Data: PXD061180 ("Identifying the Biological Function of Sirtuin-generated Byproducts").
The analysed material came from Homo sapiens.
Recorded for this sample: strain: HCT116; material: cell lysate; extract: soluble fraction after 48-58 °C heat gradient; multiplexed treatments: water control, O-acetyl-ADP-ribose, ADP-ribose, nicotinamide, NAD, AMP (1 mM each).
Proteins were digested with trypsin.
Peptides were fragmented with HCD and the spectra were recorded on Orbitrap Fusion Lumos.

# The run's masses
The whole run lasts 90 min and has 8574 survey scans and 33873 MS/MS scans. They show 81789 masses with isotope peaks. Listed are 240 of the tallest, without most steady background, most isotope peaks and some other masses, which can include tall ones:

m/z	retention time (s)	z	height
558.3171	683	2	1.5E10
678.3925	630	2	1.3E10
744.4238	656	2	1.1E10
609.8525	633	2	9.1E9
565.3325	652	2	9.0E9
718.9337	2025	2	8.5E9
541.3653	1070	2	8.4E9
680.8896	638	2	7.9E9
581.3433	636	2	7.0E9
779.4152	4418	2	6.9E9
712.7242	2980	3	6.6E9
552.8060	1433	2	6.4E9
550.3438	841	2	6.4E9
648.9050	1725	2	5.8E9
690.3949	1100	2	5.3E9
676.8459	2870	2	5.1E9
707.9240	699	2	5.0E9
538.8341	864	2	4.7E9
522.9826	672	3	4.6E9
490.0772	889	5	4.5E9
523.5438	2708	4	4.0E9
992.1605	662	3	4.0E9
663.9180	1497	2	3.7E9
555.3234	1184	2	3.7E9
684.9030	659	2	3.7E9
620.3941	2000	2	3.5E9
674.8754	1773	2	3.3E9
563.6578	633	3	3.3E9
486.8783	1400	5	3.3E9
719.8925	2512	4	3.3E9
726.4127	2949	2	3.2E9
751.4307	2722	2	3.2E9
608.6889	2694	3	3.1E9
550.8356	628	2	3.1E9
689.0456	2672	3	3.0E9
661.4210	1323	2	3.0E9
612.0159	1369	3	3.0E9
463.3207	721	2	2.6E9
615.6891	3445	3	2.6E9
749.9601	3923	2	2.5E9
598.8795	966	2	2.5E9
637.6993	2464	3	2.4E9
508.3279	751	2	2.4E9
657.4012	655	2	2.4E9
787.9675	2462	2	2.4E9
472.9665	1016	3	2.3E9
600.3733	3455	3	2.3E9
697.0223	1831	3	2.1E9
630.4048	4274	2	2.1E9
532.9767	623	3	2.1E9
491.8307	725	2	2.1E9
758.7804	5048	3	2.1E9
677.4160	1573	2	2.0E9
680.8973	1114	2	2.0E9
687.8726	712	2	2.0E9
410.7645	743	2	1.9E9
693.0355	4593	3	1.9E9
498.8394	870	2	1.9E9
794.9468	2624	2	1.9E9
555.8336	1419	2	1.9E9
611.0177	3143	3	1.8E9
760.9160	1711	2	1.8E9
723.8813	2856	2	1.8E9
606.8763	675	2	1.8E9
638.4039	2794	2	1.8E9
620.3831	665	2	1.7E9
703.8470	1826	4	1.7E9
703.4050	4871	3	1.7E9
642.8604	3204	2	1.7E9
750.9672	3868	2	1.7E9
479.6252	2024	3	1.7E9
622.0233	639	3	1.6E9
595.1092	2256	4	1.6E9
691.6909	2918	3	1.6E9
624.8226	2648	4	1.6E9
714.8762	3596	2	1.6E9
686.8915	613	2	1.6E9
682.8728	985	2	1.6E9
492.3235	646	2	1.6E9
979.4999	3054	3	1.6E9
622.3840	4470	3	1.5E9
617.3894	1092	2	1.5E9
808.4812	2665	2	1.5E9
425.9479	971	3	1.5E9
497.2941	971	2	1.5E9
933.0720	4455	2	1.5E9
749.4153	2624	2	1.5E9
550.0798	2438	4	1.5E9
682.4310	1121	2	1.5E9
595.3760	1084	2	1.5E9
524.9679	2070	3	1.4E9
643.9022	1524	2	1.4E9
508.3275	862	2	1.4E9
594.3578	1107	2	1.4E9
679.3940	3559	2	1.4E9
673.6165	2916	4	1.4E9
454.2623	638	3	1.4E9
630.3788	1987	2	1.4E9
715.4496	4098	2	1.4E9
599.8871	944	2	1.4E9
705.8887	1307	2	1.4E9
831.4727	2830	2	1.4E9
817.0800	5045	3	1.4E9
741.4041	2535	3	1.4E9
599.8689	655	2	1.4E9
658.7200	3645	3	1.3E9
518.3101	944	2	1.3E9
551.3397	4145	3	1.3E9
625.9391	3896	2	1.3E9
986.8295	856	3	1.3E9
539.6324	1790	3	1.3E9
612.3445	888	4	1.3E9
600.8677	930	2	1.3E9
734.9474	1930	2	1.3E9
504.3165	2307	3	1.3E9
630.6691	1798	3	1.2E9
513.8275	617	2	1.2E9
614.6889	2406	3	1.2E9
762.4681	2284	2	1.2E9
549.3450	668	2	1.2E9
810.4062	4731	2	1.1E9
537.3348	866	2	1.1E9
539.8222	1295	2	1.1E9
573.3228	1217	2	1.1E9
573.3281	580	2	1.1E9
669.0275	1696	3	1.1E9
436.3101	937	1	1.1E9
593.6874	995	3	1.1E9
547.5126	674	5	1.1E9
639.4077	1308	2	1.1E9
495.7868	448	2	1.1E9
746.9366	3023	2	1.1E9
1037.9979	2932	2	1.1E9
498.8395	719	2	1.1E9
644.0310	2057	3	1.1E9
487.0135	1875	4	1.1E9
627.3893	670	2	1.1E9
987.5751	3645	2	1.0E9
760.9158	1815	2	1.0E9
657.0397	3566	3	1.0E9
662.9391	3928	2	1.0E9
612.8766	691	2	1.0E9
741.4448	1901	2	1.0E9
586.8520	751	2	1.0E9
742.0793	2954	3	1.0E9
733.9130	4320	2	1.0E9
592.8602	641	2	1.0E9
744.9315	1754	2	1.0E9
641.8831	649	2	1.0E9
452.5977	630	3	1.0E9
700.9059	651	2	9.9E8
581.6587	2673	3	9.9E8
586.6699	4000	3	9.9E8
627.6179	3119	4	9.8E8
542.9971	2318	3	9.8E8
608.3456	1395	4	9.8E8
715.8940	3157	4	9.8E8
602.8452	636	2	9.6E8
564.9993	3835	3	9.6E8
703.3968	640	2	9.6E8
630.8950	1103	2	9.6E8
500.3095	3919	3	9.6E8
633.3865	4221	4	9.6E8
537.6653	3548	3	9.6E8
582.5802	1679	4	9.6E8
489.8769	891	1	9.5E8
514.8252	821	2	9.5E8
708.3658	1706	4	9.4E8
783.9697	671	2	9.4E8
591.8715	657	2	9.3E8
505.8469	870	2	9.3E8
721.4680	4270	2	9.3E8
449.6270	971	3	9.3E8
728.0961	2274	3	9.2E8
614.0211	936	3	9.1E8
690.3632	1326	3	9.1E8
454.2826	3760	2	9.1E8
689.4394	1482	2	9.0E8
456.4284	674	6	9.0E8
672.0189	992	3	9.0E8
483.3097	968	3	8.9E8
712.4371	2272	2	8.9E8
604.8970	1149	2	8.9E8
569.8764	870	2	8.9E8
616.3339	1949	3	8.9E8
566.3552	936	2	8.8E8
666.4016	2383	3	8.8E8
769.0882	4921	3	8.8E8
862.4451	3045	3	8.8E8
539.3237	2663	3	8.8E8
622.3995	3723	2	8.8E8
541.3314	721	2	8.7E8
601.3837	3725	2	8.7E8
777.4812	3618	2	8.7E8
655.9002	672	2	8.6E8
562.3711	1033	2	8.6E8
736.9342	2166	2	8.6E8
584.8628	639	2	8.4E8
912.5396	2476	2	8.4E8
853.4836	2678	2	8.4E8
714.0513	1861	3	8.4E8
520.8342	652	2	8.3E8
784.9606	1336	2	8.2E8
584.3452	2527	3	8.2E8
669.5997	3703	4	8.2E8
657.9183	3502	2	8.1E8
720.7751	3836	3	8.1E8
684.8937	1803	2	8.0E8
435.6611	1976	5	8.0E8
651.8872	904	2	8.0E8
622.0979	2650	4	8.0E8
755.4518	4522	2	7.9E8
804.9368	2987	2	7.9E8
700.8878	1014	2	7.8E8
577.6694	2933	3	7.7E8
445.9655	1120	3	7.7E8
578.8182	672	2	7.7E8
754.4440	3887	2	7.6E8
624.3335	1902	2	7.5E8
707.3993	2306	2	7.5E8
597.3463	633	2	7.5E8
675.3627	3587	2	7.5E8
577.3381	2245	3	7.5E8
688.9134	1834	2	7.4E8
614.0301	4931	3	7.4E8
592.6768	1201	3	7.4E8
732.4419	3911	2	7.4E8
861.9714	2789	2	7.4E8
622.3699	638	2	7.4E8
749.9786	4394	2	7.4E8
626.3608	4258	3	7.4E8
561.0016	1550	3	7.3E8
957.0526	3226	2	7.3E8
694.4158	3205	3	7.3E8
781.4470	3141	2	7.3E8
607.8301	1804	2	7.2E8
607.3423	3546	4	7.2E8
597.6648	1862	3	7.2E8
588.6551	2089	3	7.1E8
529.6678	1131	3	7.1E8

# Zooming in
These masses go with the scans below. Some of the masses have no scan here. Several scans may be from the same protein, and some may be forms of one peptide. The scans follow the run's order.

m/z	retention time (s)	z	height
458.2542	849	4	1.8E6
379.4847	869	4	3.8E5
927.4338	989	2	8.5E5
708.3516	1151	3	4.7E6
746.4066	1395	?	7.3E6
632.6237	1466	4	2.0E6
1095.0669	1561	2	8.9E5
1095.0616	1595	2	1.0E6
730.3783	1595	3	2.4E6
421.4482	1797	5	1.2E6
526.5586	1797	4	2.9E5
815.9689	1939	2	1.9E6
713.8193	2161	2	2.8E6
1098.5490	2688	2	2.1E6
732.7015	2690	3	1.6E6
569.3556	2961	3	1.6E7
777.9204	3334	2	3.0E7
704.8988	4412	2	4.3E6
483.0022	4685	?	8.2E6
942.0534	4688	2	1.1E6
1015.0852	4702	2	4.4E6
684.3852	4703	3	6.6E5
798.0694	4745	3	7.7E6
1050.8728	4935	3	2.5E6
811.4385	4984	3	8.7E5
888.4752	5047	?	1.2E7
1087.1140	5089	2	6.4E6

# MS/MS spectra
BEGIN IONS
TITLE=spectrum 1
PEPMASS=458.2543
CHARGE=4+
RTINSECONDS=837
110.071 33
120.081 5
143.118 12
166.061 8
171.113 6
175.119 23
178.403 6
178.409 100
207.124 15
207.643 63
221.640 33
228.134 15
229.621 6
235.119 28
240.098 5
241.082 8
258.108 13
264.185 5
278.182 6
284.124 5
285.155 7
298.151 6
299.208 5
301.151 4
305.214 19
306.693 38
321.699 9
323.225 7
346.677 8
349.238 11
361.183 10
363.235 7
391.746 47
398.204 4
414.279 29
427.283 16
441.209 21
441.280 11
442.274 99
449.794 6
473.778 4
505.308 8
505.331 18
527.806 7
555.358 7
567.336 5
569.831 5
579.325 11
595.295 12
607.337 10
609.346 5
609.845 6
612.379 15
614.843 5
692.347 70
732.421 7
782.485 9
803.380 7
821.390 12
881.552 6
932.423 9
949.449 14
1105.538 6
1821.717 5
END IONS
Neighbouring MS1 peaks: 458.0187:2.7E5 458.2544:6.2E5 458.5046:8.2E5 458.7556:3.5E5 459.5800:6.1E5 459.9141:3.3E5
Fragment matches:
175.119  y1
361.183  y3
229.621  y4^2
595.295  y5
298.151  y5^2
692.347  y6
346.677  y6^2
821.390  y7
949.449  y8
1105.538  y10
442.274  b1
221.640  b1^2
555.358  b2
278.182  b2^2
612.379  b3
306.693  b3^2
363.235  b4^2
782.485  b5
391.746  b5^2
881.552  b6
441.280  b6^2
505.308  b7^2
569.831  b8^2
441.209  y4-17
803.380  y7-18
932.423  y8-17
609.346  b9-18^2
609.845  b9-17^2
414.279  a1
143.118  int. LG-28
171.113  int. LG
207.124  int. PH-28
228.134  int. VQ
235.119  int. PH
240.098  int. QE-18
258.108  int. QE
284.124  int. PGE
285.155  int. GVQ
110.071  imm(H)
305.214  whole tag
Ranking:
1) (+304.21)-HLGLGVQEPHPGER, very high
Source protein: Nicotinate phosphoribosyltransferase (NAPRT, Q6XQN6)

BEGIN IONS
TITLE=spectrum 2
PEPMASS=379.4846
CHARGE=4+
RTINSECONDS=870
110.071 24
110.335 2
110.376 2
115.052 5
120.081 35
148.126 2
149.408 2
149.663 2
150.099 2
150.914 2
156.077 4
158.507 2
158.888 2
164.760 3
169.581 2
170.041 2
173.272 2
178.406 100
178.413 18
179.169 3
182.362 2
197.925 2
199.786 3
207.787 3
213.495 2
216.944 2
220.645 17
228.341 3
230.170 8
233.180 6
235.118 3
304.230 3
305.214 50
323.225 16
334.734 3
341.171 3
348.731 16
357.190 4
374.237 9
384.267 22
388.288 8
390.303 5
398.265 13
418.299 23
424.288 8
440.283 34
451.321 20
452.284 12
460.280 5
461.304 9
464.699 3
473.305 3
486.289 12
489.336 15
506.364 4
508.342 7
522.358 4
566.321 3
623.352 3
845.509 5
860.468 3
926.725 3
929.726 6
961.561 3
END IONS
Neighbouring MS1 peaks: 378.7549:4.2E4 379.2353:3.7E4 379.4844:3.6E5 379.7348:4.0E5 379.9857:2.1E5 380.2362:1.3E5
Fragment matches: -
Ranking: unassigned

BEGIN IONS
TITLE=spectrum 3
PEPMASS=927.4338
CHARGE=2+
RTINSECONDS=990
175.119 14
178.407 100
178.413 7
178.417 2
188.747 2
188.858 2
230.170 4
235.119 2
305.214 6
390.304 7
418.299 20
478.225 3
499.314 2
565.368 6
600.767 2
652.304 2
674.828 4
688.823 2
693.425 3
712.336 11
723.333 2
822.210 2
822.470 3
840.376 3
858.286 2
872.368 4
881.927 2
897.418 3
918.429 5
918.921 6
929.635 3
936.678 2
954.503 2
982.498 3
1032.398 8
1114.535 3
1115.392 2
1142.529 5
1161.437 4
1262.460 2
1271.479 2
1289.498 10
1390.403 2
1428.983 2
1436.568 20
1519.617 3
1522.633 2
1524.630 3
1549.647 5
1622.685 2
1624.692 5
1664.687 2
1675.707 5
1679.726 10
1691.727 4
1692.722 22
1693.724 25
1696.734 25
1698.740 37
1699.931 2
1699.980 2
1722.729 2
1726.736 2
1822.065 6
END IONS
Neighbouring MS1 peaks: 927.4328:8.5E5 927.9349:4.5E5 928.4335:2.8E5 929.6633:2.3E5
Fragment matches:
175.119  y1
478.225  y4
712.336  y6
872.368  y7
1032.398  y8
1161.437  y9
1289.498  y10
1436.568  y11
418.299  b1
565.368  b2
693.425  b3
822.470  b4
982.498  b5
1142.529  b6
688.823  b8^2
840.376  b11^2
1271.479  y10-18
723.333  b9-18^2
390.304  a1
954.503  a5
1114.535  a6
918.429  precursor-18^2
918.921  precursor-17^2
305.214  whole tag
Ranking:
1) (+304.21)-LFQEC(+57.02)C(+57.02)PHSTDR, very high
Source protein: Heterogeneous nuclear ribonucleoprotein K (HNRNPK, P61978)

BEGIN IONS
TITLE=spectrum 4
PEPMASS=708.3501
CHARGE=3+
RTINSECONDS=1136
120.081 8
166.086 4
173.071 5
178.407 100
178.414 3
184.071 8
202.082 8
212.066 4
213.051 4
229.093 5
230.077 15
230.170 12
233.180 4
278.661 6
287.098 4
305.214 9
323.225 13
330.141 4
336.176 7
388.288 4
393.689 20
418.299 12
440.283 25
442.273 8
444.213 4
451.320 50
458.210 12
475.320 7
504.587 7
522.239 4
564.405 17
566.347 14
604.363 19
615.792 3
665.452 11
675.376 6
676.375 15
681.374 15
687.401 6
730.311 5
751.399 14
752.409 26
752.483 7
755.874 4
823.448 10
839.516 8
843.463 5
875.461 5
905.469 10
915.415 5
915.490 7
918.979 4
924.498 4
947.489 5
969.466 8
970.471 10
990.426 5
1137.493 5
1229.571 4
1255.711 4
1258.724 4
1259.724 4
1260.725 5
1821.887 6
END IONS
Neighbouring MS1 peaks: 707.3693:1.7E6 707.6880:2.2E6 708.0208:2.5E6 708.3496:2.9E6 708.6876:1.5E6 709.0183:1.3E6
Fragment matches:
451.320  y1
564.405  y2
665.452  y3
752.483  y4
839.516  y5
875.461  y12^2
918.979  y13^2
947.489  y14^2
230.077  b2
287.098  b3
730.311  b7
990.426  b9
1137.493  b10
843.463  y12-64^2
915.490  y14-64^2
212.066  b2-18
213.051  b2-17
202.082  a2
120.081  imm(F)
305.214  whole tag
Ranking:
1) NDGSAERPYFM(+15.99)SSTLK(+304.21), very high
Source protein: Choline transporter-like protein 2 (SLC44A2, Q8IWA5)

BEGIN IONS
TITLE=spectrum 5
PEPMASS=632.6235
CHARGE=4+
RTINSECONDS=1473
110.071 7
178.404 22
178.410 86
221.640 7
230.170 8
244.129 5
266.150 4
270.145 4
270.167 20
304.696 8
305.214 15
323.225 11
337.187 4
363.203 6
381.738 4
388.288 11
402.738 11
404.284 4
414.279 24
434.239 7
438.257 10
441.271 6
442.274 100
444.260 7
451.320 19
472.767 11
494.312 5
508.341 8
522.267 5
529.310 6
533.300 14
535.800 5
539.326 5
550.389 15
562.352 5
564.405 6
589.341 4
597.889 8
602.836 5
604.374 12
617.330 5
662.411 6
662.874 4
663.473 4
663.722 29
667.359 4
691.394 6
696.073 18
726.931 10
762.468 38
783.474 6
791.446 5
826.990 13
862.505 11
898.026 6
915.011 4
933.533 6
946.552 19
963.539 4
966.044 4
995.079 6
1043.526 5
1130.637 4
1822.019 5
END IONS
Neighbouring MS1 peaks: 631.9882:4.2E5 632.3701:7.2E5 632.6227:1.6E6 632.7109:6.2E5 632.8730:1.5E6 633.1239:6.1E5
Fragment matches:
451.320  y1
550.389  y2
762.468  y4
381.738  y4^2
597.889  y5^2
662.411  y6^2
726.931  y7^2
783.474  y8^2
826.990  y9^2
862.505  y10^2
898.026  y11^2
946.552  y12^2
995.079  y13^2
663.722  y13^3
696.073  y14^3
442.274  b1
221.640  b1^2
539.326  b2
270.167  b2^2
402.738  b5^2
438.257  b6^2
602.836  b9^2
667.359  b10^2
589.341  b11^3
472.767  b7-18^2
529.310  b8-18^2
414.279  a1
266.150  int. PPA
337.187  int. PPAA
363.203  int. PPPA
434.239  int. PPPAA
562.352  int. EK(+304.21)
691.394  int. EEK(+304.21)
110.071  imm(H)
305.214  whole tag
Ranking:
1) (+304.21)-HPPPAASLEEK(+304.21)PDVK(+304.21), very high
Source protein: Spermatogenesis-associated protein 33 (SPATA33, Q96N06)

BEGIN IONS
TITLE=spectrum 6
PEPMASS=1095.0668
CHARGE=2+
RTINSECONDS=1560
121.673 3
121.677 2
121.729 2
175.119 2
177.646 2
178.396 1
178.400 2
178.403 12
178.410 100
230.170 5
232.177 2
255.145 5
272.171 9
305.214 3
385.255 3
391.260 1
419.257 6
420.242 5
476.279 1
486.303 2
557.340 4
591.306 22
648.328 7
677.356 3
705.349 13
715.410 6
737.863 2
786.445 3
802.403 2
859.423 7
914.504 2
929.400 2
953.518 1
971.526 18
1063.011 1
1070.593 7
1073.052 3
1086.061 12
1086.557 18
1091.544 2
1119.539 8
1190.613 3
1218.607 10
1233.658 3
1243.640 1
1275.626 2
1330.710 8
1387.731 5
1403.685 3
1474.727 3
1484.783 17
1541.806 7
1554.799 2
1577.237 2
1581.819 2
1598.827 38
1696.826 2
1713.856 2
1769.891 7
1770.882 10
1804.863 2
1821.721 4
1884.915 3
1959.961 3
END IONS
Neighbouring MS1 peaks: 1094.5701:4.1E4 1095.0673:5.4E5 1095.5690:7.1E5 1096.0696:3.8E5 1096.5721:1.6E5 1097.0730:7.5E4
Fragment matches:
175.119  y1
272.171  y2
385.255  y3
486.303  y4
557.340  y5
715.410  y7
786.445  y8
914.504  y9
971.526  y10
1070.593  y11
1233.658  y12
1330.710  y13
1387.731  y14
1484.783  y15
1541.806  y16
1598.827  y17
1713.856  y18
1770.882  y19
419.257  b1
476.279  b2
591.306  b3
648.328  b4
705.349  b5
802.403  b6
859.423  b7
1119.539  b9
1218.607  b10
1275.626  b11
1403.685  b12
1474.727  b13
1804.863  b17
255.145  y2-17
953.518  y10-18
1696.826  y18-17
391.260  a1
677.356  a5
1091.544  a9
1190.613  a10
1086.061  precursor-18^2
1086.557  precursor-17^2
305.214  whole tag
Ranking:
1) (+304.21)-NGN(+0.98)GGPGPYVGQAGTATLPR, very high
Source protein: Catenin delta-1 (CTNND1, O60716)

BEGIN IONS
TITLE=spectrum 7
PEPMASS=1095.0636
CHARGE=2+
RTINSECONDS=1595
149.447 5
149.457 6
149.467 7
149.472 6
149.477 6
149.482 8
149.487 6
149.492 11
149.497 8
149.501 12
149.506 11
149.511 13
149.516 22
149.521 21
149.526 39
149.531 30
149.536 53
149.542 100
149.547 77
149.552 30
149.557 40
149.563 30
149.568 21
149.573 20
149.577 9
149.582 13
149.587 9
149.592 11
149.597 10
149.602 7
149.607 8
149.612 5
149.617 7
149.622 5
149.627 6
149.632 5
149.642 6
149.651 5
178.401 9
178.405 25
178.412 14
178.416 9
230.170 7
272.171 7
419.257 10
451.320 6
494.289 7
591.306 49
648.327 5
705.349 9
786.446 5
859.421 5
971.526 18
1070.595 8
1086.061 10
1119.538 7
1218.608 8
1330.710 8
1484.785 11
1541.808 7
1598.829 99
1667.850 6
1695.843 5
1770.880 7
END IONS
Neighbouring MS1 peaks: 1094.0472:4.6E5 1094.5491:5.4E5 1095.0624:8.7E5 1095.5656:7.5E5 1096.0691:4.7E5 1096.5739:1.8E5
Same precursor as scan 6. The peaks in common include that scan's y8, y10, y11, y13, y15, y16, y17 and y19.
Fragment matches:
272.171  y2
786.446  y8
971.526  y10
1070.595  y11
1330.710  y13
1484.785  y15
1541.808  y16
1598.829  y17
1770.880  y19
419.257  b1
591.306  b3
648.327  b4
705.349  b5
859.421  b7
1119.538  b9
1218.608  b10
1695.843  y18-18
1086.061  precursor-18^2
Ranking:
1) (+304.21)-NGN(+0.98)GGPGPYVGQAGTATLPR, high
Source protein: Catenin delta-1 (CTNND1, O60716)

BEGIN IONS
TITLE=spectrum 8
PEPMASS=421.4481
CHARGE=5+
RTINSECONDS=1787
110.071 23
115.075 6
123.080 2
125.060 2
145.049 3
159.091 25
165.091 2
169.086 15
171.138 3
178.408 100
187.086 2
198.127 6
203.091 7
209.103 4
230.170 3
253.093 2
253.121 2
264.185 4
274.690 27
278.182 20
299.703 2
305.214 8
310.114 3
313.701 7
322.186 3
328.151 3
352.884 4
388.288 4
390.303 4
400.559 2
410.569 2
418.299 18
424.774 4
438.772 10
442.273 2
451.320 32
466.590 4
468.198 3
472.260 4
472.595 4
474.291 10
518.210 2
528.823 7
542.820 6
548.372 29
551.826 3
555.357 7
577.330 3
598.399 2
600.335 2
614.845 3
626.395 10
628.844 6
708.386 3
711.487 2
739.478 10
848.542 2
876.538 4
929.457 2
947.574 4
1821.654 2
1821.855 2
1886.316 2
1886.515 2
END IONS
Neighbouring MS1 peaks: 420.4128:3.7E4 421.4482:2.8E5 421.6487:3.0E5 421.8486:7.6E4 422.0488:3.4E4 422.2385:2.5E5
Fragment matches:
451.320  y1
548.372  y2
274.690  y2^2
418.299  b1
555.357  b2
278.182  b2^2
626.395  b3
313.701  b3^2
739.478  b4
876.538  b5
438.772  b5^2
947.574  b6
474.291  b6^2
542.820  b7^2
600.335  b8^2
400.559  b8^3
628.844  b9^2
390.303  a1
598.399  a3
711.487  a4
848.542  a5
209.103  int. HA
253.093  int. HN(+0.98)
310.114  int. HN(+0.98)G
322.186  int. HAI
110.071  imm(H)
159.091  imm(W)
305.214  whole tag
Ranking:
1) (+304.21)-IHAIHAHN(+0.98)GWIPK(+304.21), high
Source protein: Ethanolamine kinase 1 (ETNK1, Q9HBU6)

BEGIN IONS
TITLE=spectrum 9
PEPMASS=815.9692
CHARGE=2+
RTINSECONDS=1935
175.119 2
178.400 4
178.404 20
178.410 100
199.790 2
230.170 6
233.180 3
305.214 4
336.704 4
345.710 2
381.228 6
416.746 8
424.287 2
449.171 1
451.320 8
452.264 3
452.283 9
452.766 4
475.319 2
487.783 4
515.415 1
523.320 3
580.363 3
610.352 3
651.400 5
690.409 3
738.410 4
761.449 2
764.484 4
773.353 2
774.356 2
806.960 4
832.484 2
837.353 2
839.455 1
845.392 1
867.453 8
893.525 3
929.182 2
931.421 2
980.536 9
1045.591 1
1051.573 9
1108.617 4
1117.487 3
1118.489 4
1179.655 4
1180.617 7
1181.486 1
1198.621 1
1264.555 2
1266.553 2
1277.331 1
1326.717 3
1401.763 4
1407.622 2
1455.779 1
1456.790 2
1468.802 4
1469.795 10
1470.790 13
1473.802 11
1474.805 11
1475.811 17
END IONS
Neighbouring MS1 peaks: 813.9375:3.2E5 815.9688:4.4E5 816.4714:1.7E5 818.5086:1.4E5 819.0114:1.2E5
Fragment matches:
451.320  y1
580.363  y2
651.400  y3
764.484  y4
893.525  y5
1108.617  y7
1179.655  y8
452.283  b1
523.320  b2
610.352  b3
738.410  b4
867.453  b5
980.536  b6
1051.573  b7
1180.617  b8
424.287  a1
839.455  a5
806.960  precursor-18^2
305.214  whole tag
Ranking:
1) (+304.21)-FASQEIAEK(+304.21), low
2) (+304.21)-FASQELAEK(+304.21), low
Leucine and isoleucine cannot be told apart here.
Source protein: Heterogeneous nuclear ribonucleoprotein H (HNRNPH1, P31943) (or a close relative)

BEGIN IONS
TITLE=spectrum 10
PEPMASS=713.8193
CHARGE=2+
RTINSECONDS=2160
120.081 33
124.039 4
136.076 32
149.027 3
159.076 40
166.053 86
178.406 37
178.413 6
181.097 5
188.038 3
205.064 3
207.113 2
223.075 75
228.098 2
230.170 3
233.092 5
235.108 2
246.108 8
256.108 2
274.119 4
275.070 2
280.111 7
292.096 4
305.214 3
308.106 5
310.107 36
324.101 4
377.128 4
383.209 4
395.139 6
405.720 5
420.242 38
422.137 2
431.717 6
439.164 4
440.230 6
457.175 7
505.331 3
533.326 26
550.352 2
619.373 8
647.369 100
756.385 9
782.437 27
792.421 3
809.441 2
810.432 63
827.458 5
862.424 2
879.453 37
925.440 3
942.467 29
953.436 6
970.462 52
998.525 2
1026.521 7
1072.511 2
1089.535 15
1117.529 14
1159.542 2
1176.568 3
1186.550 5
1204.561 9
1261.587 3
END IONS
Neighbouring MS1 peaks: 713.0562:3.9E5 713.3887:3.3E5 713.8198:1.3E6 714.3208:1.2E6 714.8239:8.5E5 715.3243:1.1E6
Fragment matches:
166.053  y1
223.075  y2
310.107  y3
457.175  y4
420.242  b1
533.326  b2
647.369  b3
810.432  b4
970.462  b5
1117.529  b6
1204.561  b7
1261.587  b8
159.076  y2-64
205.064  y2-18
246.108  y3-64
292.096  y3-18
439.164  y4-18
792.421  b4-18
953.436  b5-17
1186.550  b7-18
505.331  a2
619.373  a3
782.437  a4
942.467  a5
1089.535  a6
1176.568  a7
207.113  int. FS-28
235.108  int. FS
280.111  int. C(+57.02)F-28
308.106  int. C(+57.02)F
324.101  int. YC(+57.02)
377.128  int. C(+57.02)FS-18
395.139  int. C(+57.02)FS
120.081  imm(F)
136.076  imm(Y)
305.214  whole tag
Ranking:
1) (+304.21)-DLNYC(+57.02)FSGM(+15.99), very high
Source protein: Heterogeneous nuclear ribonucleoprotein H (HNRNPH1, P31943) (or a close relative)

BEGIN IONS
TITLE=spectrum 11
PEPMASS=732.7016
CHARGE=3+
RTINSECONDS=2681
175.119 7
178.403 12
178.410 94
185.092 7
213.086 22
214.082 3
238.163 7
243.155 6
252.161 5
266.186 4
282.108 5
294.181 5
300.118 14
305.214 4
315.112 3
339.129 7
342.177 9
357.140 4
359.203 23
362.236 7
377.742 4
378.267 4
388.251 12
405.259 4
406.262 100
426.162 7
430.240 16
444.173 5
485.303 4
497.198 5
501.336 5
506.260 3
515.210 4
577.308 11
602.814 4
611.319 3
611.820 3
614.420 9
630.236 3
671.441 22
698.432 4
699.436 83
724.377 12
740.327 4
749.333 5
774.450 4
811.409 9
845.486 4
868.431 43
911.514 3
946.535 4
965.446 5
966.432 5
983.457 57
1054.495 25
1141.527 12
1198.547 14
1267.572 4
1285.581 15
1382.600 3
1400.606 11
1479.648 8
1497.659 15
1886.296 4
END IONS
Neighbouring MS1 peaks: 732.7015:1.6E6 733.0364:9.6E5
Fragment matches:
175.119  y1
359.203  y3
430.240  y4
577.308  y5
724.377  y6
811.409  y7
868.431  y8
983.457  y9
1054.495  y10
1141.527  y11
1198.547  y12
1285.581  y13
1400.606  y14
1497.659  y15
749.333  y15^2
406.262  b1
699.436  b4
911.514  b6
342.177  y3-17
965.446  y9-18
966.432  y9-17
1267.572  y13-18
1382.600  y14-18
1479.648  y15-18
740.327  y15-18^2
485.303  b2-18
378.267  a1
671.441  a4
185.092  int. PS
213.086  int. PD
282.108  int. PDS-18
294.181  int. PPV
300.118  int. PDS
357.140  int. PDSG
444.173  int. PDSGS
506.260  int. PPVPD
515.210  int. PDSGSA
305.214  whole tag
Ranking:
1) (+304.21)-TPPVPDSGSAN(+0.98)GSFFAPSR, very high
Source protein: Mid1-interacting protein 1 (MID1IP1, Q9NPA3)

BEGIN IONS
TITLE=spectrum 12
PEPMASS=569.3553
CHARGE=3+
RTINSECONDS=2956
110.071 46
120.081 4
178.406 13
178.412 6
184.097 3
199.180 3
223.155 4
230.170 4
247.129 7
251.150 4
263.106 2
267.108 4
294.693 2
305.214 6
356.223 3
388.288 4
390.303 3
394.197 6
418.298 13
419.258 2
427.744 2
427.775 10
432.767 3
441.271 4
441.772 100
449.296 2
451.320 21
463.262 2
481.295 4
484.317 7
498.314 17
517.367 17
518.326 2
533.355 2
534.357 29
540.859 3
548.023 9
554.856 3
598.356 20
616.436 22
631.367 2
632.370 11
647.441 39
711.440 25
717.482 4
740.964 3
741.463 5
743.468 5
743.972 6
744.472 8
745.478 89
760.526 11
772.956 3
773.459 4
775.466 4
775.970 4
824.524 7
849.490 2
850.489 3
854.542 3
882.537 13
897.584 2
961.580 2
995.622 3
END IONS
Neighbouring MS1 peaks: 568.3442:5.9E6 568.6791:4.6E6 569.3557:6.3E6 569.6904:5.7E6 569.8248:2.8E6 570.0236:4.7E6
Fragment matches:
451.320  y1
598.356  y2
711.440  y3
356.223  y3^2
824.524  y4
961.580  y5
481.295  y5^2
418.298  b1
517.367  b2
616.436  b3
745.478  b4
882.537  b5
441.772  b5^2
995.622  b6
498.314  b6^2
554.856  b7^2
534.357  y2-64
647.441  y3-64
760.526  y4-64
897.584  y5-64
449.296  y5-64^2
432.767  b5-18^2
390.303  a1
717.482  a4
854.542  a5
548.023  precursor-64^3
223.155  int. HI-28
251.150  int. HI
267.108  int. EH
110.071  imm(H)
305.214  whole tag
Ranking:
1) (+304.21)-IVVEHIIM(+15.99)K(+304.21), very high
Source protein: Transmembrane protein 33 (TMEM33, P57088)

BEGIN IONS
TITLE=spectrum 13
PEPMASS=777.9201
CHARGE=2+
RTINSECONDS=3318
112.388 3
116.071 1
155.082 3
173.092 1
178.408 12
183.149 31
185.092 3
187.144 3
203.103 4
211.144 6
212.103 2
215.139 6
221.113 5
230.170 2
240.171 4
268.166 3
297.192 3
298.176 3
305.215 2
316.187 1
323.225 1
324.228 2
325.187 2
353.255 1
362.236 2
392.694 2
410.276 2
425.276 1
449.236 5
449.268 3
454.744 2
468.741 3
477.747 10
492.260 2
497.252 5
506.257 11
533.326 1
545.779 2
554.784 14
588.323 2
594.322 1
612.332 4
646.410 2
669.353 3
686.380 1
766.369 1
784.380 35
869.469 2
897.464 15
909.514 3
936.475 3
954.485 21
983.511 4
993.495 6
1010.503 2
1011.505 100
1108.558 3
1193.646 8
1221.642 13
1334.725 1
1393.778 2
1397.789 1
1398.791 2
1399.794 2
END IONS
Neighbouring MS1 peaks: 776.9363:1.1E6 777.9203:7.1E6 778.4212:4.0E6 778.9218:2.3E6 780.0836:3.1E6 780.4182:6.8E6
Fragment matches:
221.113  y2
362.236  b1
449.268  b2
612.332  b3
669.353  b4
784.380  b5
897.464  b6
954.485  b7
1011.505  b8
1108.558  b9
1221.642  b10
1334.725  b11
203.103  y2-18
316.187  y3-18
594.322  b3-18
766.369  b5-18
936.475  b7-18
993.495  b8-18
869.469  a6
983.511  a8
1193.646  a10
155.082  int. GP
183.149  int. PI-28
187.144  int. IT-28
211.144  int. PI
212.103  int. GGP
215.139  int. IT
268.166  int. GPI
324.228  int. PII
325.187  int. LGGP
425.276  int. PIIT
305.215  whole tag
Ranking:
1) (+304.21)-GSYGDLGGPIITT, very high
Source protein: Heterogeneous nuclear ribonucleoprotein K (HNRNPK, P61978)

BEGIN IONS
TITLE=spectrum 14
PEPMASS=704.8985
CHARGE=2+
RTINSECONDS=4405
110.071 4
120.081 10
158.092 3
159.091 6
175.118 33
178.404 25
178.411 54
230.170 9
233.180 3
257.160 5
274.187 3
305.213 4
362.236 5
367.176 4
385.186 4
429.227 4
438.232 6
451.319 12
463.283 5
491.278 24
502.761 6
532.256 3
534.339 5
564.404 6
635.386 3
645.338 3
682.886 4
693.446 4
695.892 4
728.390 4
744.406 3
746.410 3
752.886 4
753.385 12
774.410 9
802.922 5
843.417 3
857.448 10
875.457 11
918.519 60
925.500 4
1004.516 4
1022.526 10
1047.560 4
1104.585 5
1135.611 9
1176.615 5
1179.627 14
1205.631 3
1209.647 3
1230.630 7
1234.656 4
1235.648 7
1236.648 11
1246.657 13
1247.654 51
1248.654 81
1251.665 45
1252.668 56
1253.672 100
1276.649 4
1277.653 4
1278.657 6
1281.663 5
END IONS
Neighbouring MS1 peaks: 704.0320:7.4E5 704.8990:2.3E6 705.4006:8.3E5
Fragment matches:
175.118  y1
274.187  y2
534.339  y4
635.386  y5
918.519  y7
1047.560  y8
362.236  b1
491.278  b2
774.410  b4
875.457  b5
1022.526  b6
1135.611  b7
158.092  y1-17
257.160  y2-17
857.448  b5-18
1004.516  b6-18
463.283  a2
746.410  a4
695.892  precursor-18^2
367.176  int. PWT-18
385.186  int. PWT
532.256  int. PWTF
645.338  int. PWTFL
744.406  int. PWTFLV
120.081  imm(F)
159.091  imm(W)
305.213  whole tag
Ranking:
1) (+304.21)-GEPWTFLVR, very high
Source protein: Tyrosine-protein phosphatase non-receptor type 6 (PTPN6, P29350)

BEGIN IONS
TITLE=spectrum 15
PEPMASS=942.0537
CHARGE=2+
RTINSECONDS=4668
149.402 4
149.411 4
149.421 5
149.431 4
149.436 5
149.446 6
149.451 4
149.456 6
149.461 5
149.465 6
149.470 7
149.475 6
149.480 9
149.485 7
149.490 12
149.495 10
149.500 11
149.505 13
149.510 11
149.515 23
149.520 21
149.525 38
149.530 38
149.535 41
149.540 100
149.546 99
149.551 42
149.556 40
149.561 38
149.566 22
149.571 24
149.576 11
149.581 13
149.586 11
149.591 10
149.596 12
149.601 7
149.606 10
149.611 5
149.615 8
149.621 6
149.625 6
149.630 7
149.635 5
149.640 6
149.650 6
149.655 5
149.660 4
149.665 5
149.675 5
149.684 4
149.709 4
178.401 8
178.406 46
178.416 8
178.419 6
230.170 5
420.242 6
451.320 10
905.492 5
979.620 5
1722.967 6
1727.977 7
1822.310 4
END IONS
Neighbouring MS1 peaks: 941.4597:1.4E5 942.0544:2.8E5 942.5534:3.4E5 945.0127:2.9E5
Fragment matches:
451.320  y1
420.242  b1
905.492  b6
Ranking:
1) (+304.21)-DLSGLDAETLLK(+304.21), high
Source protein: Tyrosine-protein phosphatase non-receptor type 6 (PTPN6, P29350)

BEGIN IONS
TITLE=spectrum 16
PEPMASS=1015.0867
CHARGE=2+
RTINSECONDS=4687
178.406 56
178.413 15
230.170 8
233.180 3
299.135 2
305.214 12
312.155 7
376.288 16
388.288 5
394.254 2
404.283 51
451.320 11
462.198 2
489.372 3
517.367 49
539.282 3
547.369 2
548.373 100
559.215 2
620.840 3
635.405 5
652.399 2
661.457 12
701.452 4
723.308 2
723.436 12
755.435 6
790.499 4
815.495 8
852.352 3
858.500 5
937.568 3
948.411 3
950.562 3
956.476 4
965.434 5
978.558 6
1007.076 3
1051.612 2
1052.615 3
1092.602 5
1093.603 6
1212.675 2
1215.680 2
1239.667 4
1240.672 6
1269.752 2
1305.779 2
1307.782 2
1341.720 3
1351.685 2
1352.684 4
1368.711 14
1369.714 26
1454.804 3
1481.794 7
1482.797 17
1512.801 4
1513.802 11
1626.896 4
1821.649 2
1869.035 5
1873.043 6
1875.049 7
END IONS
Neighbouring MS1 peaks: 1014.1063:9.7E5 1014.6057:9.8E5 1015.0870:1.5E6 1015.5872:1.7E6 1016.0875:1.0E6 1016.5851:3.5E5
Fragment matches:
451.320  y1
548.373  y2
661.457  y3
790.499  y4
937.568  y5
1051.612  y6
1512.801  y10
404.283  b1
517.367  b2
701.452  b4
815.495  b5
978.558  b6
1092.602  b7
1239.667  b8
1368.711  b9
1481.794  b10
1351.685  b9-17
376.288  a1
489.372  a2
950.562  a6
299.135  int. PSN
462.198  int. PSNY
723.308  int. PSNYNF
305.214  whole tag
1093.603  b7 iso1
1240.672  b8 iso1
Ranking:
1) (+304.21)-VLPSNYNFEIPK(+304.21), very high
Source protein: 2-(3-amino-3-carboxypropyl)histidine synthase subunit 1 (DPH1, Q9BZG8)

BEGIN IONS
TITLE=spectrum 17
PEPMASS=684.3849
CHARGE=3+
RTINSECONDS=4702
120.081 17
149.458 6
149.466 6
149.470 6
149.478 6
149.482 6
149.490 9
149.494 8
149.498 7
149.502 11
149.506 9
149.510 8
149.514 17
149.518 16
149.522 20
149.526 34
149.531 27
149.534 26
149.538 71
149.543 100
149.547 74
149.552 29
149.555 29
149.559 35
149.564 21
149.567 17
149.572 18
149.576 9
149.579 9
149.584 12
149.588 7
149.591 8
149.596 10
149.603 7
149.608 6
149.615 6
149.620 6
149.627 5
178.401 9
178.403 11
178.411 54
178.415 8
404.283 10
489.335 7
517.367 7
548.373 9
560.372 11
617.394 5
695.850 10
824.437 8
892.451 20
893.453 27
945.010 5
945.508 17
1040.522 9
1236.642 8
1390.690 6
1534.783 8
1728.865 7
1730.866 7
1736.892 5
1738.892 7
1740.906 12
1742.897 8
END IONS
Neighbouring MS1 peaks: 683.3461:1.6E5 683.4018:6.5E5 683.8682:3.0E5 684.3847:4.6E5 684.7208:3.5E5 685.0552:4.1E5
Fragment matches:
548.373  y2
1534.783  y10
824.437  y11^2
404.283  b1
517.367  b2
1390.690  b9
120.081  imm(F)
Ranking:
1) (+304.21)-VLPSNYNFEIPK(+304.21) with a sodium ion in place of a proton (+21.982 Da) (unlocalised), very low
Source protein: 2-(3-amino-3-carboxypropyl)histidine synthase subunit 1 (DPH1, Q9BZG8), if the peptide is right

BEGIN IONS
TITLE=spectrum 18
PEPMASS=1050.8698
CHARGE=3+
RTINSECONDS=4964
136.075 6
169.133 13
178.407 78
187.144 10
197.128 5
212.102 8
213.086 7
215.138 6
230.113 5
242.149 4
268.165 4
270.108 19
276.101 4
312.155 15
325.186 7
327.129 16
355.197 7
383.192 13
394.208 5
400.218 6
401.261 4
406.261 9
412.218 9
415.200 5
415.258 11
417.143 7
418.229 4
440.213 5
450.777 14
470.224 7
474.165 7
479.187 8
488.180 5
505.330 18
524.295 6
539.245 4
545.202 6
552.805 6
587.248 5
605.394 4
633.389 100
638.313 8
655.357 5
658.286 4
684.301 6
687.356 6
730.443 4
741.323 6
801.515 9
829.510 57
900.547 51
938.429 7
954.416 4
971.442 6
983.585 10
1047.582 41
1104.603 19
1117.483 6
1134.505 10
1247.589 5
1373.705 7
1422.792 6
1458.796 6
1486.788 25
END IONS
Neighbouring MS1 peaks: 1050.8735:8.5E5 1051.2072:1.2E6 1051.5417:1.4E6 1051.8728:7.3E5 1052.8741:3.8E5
Fragment matches:
418.229  y4
406.261  b1
505.330  b2
633.389  b3
730.443  b4
829.510  b5
900.547  b6
1047.582  b7
1104.603  b8
1373.705  b11
1486.788  b12
400.218  y4-18
983.585  b7-64
1422.792  b12-64
605.394  a3
801.515  a5
1458.796  a12
169.133  int. PV-28
187.144  int. TL-28
197.128  int. PV
212.102  int. QT-18
213.086  int. PD
215.138  int. TL
230.113  int. QT
242.149  int. IQ
268.165  int. PVA
270.108  int. GPD
276.101  int. AM(+15.99)G
312.155  int. PVD
325.186  int. VQP
327.129  int. GPDG
383.192  int. PDGL
415.200  int. PVAM(+15.99)
417.143  int. M(+15.99)GPD
470.224  int. PVDAS
479.187  int. SNNY
136.075  imm(Y)
Ranking:
1) (+304.21)-TVQPVAM(+15.99)GPDGLPVDASSVSNNYIQTLG, high
Source protein: Catenin delta-1 (CTNND1, O60716)

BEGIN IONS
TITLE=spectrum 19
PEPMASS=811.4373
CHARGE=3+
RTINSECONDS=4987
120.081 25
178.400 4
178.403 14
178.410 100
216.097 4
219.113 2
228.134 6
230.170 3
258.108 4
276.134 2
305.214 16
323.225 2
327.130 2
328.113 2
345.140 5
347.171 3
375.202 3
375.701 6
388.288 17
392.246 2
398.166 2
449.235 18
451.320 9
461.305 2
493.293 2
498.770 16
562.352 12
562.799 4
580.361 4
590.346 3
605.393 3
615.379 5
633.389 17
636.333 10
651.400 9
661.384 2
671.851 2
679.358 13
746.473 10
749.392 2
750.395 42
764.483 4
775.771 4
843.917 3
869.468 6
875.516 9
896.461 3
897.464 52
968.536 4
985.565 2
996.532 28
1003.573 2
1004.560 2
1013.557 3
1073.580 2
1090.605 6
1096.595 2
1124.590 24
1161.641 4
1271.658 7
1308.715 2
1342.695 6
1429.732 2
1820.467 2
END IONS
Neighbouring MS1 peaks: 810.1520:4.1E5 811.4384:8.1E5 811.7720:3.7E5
Fragment matches: -
Ranking: not identified

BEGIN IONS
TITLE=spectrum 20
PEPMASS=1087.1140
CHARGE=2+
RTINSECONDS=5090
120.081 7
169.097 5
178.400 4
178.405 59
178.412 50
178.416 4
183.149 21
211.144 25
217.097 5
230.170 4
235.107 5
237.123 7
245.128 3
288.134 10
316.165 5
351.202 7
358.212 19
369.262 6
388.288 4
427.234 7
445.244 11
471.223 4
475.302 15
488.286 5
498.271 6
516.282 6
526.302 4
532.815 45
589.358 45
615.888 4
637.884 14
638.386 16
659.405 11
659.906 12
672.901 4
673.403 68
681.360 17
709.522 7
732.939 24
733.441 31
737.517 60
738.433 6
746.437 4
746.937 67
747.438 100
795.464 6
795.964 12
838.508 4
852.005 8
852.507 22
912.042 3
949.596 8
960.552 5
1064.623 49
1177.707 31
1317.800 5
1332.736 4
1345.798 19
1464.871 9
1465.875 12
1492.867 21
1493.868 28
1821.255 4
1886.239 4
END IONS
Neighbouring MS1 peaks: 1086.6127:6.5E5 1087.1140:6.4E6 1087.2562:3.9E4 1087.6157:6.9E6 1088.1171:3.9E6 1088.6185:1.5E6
Fragment matches:
237.123  y2
471.223  y4
681.360  y6
737.517  b1
949.596  b3
1064.623  b4
1177.707  b5
1345.798  b7
673.403  b7^2
1492.867  b8
746.937  b8^2
795.464  b9^2
852.005  b10^2
709.522  a1
1317.800  a7
1464.871  a8
316.165  int. PAF
358.212  int. FPL
445.244  int. PLFS
516.282  int. PLFSA
526.302  int. PAFPL
120.081  imm(F)
747.438  b8^2 iso1
1465.875  a8 iso1
1493.868  b8 iso1
Ranking:
1) (+304.21)-K(+304.21)PDDLPAFPLFSAF, very high
Source protein: Choline transporter-like protein 2 (SLC44A2, Q8IWA5)

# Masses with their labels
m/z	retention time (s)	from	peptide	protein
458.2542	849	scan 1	(+304.21)-HLGLGVQEPHPGER	NAPRT
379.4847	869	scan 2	unknown	-
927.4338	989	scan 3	(+304.21)-LFQEC(+57.02)C(+57.02)PHSTDR	HNRNPK
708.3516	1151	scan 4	NDGSAERPYFM(+15.99)SSTLK(+304.21)	SLC44A2
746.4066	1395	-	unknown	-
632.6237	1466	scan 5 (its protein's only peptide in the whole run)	(+304.21)-HPPPAASLEEK(+304.21)PDVK(+304.21)	SPATA33 (rests on one peptide)
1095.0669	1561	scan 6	(+304.21)-NGN(+0.98)GGPGPYVGQAGTATLPR	CTNND1
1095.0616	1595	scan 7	(+304.21)-NGN(+0.98)GGPGPYVGQAGTATLPR	CTNND1
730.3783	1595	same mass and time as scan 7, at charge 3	(+304.21)-NGN(+0.98)GGPGPYVGQAGTATLPR	CTNND1
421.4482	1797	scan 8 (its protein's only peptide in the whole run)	(+304.21)-IHAIHAHN(+0.98)GWIPK(+304.21)	ETNK1 (rests on one peptide)
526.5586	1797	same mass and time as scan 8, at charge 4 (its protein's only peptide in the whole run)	(+304.21)-IHAIHAHN(+0.98)GWIPK(+304.21)	ETNK1 (rests on one peptide)
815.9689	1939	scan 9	(+304.21)-FASQEIAEK(+304.21) (I or L uncertain)	HNRNPH1 (or a close relative)
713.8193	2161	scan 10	(+304.21)-DLNYC(+57.02)FSGM(+15.99)	HNRNPH1 (or a close relative)
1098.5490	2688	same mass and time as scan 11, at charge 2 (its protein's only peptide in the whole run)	(+304.21)-TPPVPDSGSAN(+0.98)GSFFAPSR	MID1IP1 (rests on one peptide)
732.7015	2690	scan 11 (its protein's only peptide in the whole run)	(+304.21)-TPPVPDSGSAN(+0.98)GSFFAPSR	MID1IP1 (rests on one peptide)
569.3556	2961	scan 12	(+304.21)-IVVEHIIM(+15.99)K(+304.21)	TMEM33
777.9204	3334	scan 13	(+304.21)-GSYGDLGGPIITT	HNRNPK
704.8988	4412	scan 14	(+304.21)-GEPWTFLVR	PTPN6
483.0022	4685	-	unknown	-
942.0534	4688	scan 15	(+304.21)-DLSGLDAETLLK(+304.21)	PTPN6
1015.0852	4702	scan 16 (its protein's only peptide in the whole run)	(+304.21)-VLPSNYNFEIPK(+304.21)	DPH1 (rests on one peptide)
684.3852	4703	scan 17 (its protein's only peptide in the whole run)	(+304.21)-VLPSNYNFEIPK(+304.21) plus a sodium ion in place of a proton (+21.982 Da), site not determined (only a guess)	DPH1, if the peptide is right (rests on one peptide)
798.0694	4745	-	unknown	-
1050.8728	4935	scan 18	(+304.21)-TVQPVAM(+15.99)GPDGLPVDASSVSNNYIQTLG	CTNND1
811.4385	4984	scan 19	unknown	-
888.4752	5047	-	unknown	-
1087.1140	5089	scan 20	(+304.21)-K(+304.21)PDDLPAFPLFSAF	SLC44A2

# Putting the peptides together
- Scans 3 and 13: 2 peptides of Heterogeneous nuclear ribonucleoprotein K (HNRNPK, P61978). These scans cover residues 180-191 and 378-390 of its 463 residues.
- Scans 4 and 20: 2 peptides of Choline transporter-like protein 2 (SLC44A2, Q8IWA5). These scans cover residues 481-494 and 678-693 of its 706 residues.
- Scans 6, 7 and 18: 2 peptides of Catenin delta-1 (CTNND1, O60716). These scans cover residues 152-179 and 185-204 of its 968 residues.
- Scans 9 and 10: 2 peptides of Heterogeneous nuclear ribonucleoprotein H (HNRNPH1, P31943). These scans cover residues 159-167 and 263-271 of its 449 residues. Each could also come from a close relative.
- Scans 14 and 15: 2 peptides of Tyrosine-protein phosphatase non-receptor type 6 (PTPN6, P29350). These scans cover residues 8-19 and 128-136 of its 595 residues.